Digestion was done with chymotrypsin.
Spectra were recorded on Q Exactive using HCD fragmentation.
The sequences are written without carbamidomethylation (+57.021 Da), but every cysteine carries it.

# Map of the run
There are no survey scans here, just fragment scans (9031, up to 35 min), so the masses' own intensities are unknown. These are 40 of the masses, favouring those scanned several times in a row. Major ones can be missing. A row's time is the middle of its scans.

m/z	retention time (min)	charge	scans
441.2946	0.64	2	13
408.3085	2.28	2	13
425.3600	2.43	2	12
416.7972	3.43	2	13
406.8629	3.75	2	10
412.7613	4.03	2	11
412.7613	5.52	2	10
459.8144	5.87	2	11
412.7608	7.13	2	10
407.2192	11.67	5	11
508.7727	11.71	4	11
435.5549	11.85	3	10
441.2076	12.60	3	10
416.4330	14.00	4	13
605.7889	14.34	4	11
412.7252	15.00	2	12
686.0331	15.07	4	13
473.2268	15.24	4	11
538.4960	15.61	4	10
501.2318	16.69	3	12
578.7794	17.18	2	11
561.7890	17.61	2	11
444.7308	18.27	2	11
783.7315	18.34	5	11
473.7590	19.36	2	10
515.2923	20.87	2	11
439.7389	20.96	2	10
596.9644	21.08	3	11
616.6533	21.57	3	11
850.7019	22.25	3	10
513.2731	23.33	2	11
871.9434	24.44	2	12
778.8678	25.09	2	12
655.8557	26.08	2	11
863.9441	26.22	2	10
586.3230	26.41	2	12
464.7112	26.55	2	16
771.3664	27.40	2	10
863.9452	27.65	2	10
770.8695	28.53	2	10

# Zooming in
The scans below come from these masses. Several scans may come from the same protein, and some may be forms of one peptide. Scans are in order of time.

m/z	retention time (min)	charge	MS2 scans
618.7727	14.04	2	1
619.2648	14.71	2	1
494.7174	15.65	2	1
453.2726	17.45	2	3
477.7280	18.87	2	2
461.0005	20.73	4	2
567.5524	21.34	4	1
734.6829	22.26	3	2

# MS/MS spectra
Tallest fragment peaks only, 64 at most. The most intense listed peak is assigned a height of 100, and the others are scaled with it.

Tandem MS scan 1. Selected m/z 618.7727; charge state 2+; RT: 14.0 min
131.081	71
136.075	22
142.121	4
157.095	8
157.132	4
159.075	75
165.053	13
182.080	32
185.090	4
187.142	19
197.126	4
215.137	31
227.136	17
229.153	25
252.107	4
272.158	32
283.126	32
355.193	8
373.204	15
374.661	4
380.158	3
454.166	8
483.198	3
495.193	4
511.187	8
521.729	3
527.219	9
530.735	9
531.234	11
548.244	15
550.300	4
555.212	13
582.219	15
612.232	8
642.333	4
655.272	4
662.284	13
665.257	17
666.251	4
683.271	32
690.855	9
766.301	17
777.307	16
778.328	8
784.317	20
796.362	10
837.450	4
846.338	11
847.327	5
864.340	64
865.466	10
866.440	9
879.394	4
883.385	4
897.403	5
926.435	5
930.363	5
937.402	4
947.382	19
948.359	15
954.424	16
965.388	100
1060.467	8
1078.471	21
Peptide call: SALTSDNHGATY - very high, 99%
Annotation: a2 = 131.081; imm(Y) = 136.075; b2 = 159.075; y1 = 182.080; int LT-CO = 187.142; int LT-H2O = 197.126; int LT = 215.137; int NH = 252.107; b3 = 272.158; y2 = 283.126; b4-H2O = 355.193; b4 = 373.204; int SDNH = 454.166; y9 2+ = 483.198; y10-H2O 2+ = 530.735; y10-H2O 2+ iso1 = 531.234; y5 = 548.244; y6 = 662.284; y7 = 777.307; y8-H2O = 846.338; y8 = 864.340; b9 = 883.385; b10-NH3 = 937.402; y9-H2O = 947.382; y9-NH3 = 948.359; b10 = 954.424; y9 = 965.388; y10-H2O = 1060.467; y10 = 1078.471

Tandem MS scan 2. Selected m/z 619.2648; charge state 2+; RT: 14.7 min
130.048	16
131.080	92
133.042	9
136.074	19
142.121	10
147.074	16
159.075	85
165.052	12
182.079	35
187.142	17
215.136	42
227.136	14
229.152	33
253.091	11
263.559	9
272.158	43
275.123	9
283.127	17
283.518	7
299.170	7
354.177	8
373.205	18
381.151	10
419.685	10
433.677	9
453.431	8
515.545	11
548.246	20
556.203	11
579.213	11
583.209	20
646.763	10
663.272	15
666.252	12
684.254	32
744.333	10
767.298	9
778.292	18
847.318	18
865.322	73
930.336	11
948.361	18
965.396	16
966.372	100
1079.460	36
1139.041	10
Relative to scan 1, this peptide measures about 0.98 Da heavier. Recurring here: scan 1's b2, b3, b4, y1, y2 and y5. Shifted by that mass: that scan's y6 to 663.272, y7 to 778.292, y8 to 865.322, y9 to 966.372, y10 to 1079.460.
Peptide call: SALTSDN[+0.9840]HGATY - very high, 98%
Annotation: a2 = 131.080; imm(Y) = 136.074; b2 = 159.075; y1 = 182.079; int LT-CO = 187.142; int LT = 215.136; int N[+0.9840]H = 253.091; b3 = 272.158; y2 = 283.127; b4 = 373.205; int N[+0.9840]HGA = 381.151; b9-H2O 2+ = 433.677; y5 = 548.246; y6 = 663.272; y7 = 778.292; y8-H2O = 847.318; y8 = 865.322; y9-H2O = 948.361; y9 = 966.372; y10 = 1079.460

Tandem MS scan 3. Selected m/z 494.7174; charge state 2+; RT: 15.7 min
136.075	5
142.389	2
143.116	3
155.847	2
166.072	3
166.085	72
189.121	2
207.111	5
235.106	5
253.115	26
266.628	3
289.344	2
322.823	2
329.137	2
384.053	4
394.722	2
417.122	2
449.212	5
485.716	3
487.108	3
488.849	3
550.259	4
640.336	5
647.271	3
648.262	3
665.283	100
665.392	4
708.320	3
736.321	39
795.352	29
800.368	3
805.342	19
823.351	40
Peptide call: REYTDASF - very high, 99%
Annotation: imm(Y) = 136.075; y1 = 166.085; y2-H2O = 235.106; y2 = 253.115; b4-H2O 2+ = 266.628; b3 = 449.212; precursor-H2O 2+ = 485.716; b4 = 550.259; b5-H2O = 647.271; b5-NH3 = 648.262; b5 = 665.283; b6 = 736.321; a7 = 795.352; b7-H2O = 805.342; b7 = 823.351

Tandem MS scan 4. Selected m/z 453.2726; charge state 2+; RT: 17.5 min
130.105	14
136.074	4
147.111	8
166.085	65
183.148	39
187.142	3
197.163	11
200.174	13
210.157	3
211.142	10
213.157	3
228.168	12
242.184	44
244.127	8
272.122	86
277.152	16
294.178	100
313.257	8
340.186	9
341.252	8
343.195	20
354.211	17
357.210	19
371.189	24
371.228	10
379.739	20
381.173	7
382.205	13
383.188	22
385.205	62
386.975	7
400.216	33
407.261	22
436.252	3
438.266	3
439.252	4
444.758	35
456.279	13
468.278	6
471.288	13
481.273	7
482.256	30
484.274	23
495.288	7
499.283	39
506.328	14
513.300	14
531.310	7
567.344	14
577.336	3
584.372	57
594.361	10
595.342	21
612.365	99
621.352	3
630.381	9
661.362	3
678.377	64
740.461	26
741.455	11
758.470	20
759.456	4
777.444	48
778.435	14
Peptide call: KVGDVLKF - very high, 99%
Annotation: y1 = 166.085; a2 = 200.174; b2-H2O = 210.157; b2-NH3 = 211.142; int VL = 213.157; b2 = 228.168; int LK = 242.184; int VGD = 272.122; y2-NH3 = 277.152; y2 = 294.178; int VLK = 341.252; int VGDV = 371.189; b4-H2O = 382.205; b4-NH3 = 383.188; int GDVL = 385.205; b4 = 400.216; y3 = 407.261; precursor-NH3 2+ = 444.758; int DVLK = 456.279; a5 = 471.288; b5-H2O = 481.273; b5-NH3 = 482.256; b5 = 499.283; y4 = 506.328; a6 = 584.372; b6-H2O = 594.361; b6-NH3 = 595.342; b6 = 612.365; y5 = 621.352; y6 = 678.377; b7 = 740.461; y7 = 777.444

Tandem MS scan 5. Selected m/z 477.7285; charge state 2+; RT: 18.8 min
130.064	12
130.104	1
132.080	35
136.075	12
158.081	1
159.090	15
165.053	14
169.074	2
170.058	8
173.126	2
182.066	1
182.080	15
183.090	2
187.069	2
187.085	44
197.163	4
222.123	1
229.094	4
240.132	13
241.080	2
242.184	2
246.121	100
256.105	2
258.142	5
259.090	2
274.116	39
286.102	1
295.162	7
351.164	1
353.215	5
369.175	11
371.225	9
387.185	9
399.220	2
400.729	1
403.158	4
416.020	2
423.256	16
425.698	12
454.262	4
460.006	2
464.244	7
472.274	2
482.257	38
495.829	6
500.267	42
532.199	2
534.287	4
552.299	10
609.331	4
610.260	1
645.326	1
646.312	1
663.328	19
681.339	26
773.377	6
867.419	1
Peptide call: SWEEKLY - very high, 99%
Annotation: imm(Y) = 136.075; imm(W) = 159.090; y1 = 182.080; int EK-H2O = 240.132; int EE-H2O = 241.080; int KL = 242.184; a2 = 246.121; b2-H2O = 256.105; int EK = 258.142; int EE = 259.090; b2 = 274.116; y2 = 295.162; int EKL-H2O = 353.215; int EEK-H2O = 369.175; int EKL = 371.225; int EEK = 387.185; b3 = 403.158; y3 = 423.256; y6-NH3 2+ = 425.698; int EEKL = 500.267; b4 = 532.199; y4-H2O = 534.287; y4 = 552.299; y5-H2O = 663.328; y5 = 681.339; b6 = 773.377; y6 = 867.419

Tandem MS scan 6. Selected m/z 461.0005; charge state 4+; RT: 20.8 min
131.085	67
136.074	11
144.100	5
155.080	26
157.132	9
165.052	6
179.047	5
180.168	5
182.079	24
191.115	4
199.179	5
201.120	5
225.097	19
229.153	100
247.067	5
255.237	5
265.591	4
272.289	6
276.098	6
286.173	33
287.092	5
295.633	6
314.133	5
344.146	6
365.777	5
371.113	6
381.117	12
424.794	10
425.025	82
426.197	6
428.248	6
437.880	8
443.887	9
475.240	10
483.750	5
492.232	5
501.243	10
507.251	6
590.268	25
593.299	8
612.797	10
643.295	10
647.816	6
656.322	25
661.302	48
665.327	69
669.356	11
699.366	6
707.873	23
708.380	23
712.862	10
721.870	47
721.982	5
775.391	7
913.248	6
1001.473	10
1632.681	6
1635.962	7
Peptide call: HSHIDAPKDIASGLIGPL - very high, 99%
Annotation: int GP = 155.080; b2 = 225.097; y2 = 229.153; y3 = 286.173; b5 2+ = 295.633; b3-H2O = 344.146; int KDIA = 428.248; b13 3+ = 443.887; b4 = 475.240; b9-H2O 2+ = 492.232; b9 2+ = 501.243; b5 = 590.268; b11 2+ = 593.299; b6-H2O = 643.295; b13-H2O 2+ = 656.322; b6 = 661.302; b13 2+ = 665.327; b14-H2O 2+ = 712.862; b14 2+ = 721.870; b9 = 1001.473

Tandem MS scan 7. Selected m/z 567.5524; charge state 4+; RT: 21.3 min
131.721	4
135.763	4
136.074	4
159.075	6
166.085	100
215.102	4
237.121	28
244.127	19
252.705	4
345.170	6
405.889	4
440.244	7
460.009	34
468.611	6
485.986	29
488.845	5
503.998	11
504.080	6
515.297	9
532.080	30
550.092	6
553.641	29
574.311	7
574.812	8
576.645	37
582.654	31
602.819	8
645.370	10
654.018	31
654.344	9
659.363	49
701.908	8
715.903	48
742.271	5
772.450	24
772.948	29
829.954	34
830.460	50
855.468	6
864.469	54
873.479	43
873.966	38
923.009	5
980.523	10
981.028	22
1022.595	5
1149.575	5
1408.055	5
Peptide call: RLEKEVGTPHGIILDSVDAAF - very high, 99%
Annotation: int GT = 159.075; y1 = 166.085; int VD = 215.102; y2 = 237.121; b14 3+ = 515.297; b15 3+ = 553.641; b10 2+ = 574.311; b10 2+ iso1 = 574.812; b16 3+ = 582.654; b11 2+ = 602.819; b18 3+ = 654.018; b12 2+ = 659.363; b13 2+ = 715.903; b14 2+ = 772.450; b14 2+ iso1 = 772.948; b15 2+ = 829.954; b15 2+ iso1 = 830.460; b16-H2O 2+ = 864.469; b16 2+ = 873.479; b17 2+ = 923.009; b18 2+ = 980.523; b18 2+ iso1 = 981.028

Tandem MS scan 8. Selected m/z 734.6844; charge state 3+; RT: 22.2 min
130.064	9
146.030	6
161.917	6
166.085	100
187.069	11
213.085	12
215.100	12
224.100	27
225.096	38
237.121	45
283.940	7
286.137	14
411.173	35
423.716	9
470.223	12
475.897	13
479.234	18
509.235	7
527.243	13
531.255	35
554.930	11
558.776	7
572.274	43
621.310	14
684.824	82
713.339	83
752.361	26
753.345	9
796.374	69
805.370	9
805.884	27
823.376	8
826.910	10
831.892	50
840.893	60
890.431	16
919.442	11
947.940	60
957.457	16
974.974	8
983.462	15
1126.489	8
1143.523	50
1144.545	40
Peptide call: HSWPIAHQWPQGPSAVDAAF - very high, 99%
Annotation: y1 = 166.085; int DA = 187.069; int VD = 215.100; b2 = 225.096; y2 = 237.121; int AVD = 286.137; b3 = 411.173; b8-H2O 2+ = 470.223; b8 2+ = 479.234; b9 2+ = 572.274; b5 = 621.310; b11 2+ = 684.824; b12 2+ = 713.339; b13-NH3 2+ = 753.345; b14-H2O 2+ = 796.374; b14 2+ = 805.370; b15-H2O 2+ = 831.892; b15 2+ = 840.893; b16 2+ = 890.431; b17 2+ = 947.940; b8 = 957.457; b18 2+ = 983.462; b9 = 1143.523

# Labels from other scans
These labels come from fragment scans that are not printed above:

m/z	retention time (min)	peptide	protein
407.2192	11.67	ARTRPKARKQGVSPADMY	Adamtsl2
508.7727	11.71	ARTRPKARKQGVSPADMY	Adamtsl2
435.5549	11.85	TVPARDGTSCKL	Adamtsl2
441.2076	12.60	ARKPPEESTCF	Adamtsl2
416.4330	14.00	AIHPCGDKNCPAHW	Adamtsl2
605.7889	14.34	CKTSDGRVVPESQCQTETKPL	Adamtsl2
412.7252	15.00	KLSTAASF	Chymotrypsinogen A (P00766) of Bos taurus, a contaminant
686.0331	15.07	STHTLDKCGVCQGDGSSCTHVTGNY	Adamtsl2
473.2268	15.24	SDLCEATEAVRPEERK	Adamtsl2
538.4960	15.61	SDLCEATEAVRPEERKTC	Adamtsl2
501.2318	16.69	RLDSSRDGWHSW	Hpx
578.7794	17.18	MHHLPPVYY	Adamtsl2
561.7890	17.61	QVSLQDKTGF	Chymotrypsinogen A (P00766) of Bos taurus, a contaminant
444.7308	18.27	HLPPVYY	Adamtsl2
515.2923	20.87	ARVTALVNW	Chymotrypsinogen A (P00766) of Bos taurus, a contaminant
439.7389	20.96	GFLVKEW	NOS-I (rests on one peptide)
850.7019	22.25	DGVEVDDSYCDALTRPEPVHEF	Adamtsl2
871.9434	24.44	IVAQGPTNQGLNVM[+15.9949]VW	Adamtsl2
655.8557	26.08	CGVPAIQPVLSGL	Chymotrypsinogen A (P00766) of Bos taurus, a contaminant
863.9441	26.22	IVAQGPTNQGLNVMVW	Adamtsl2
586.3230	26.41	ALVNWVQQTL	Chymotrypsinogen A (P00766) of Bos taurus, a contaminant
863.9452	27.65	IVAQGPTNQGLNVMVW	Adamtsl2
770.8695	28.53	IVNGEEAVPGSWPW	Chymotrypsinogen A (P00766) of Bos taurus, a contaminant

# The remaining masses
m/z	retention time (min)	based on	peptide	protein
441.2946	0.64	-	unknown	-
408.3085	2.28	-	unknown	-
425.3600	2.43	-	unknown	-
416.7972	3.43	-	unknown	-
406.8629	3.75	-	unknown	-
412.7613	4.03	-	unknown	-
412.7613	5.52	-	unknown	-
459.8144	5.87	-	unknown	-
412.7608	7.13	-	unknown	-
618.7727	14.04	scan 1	SALTSDNHGATY	-
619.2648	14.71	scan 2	SALTSDN[+0.9840]HGATY	-
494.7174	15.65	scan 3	REYTDASF	-
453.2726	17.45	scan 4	KVGDVLKF	-
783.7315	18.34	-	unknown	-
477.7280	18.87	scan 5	SWEEKLY	-
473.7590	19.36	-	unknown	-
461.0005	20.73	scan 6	HSHIDAPKDIASGLIGPL	-
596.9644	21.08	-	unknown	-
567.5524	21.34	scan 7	RLEKEVGTPHGIILDSVDAAF	-
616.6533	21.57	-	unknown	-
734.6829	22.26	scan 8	HSWPIAHQWPQGPSAVDAAF	-
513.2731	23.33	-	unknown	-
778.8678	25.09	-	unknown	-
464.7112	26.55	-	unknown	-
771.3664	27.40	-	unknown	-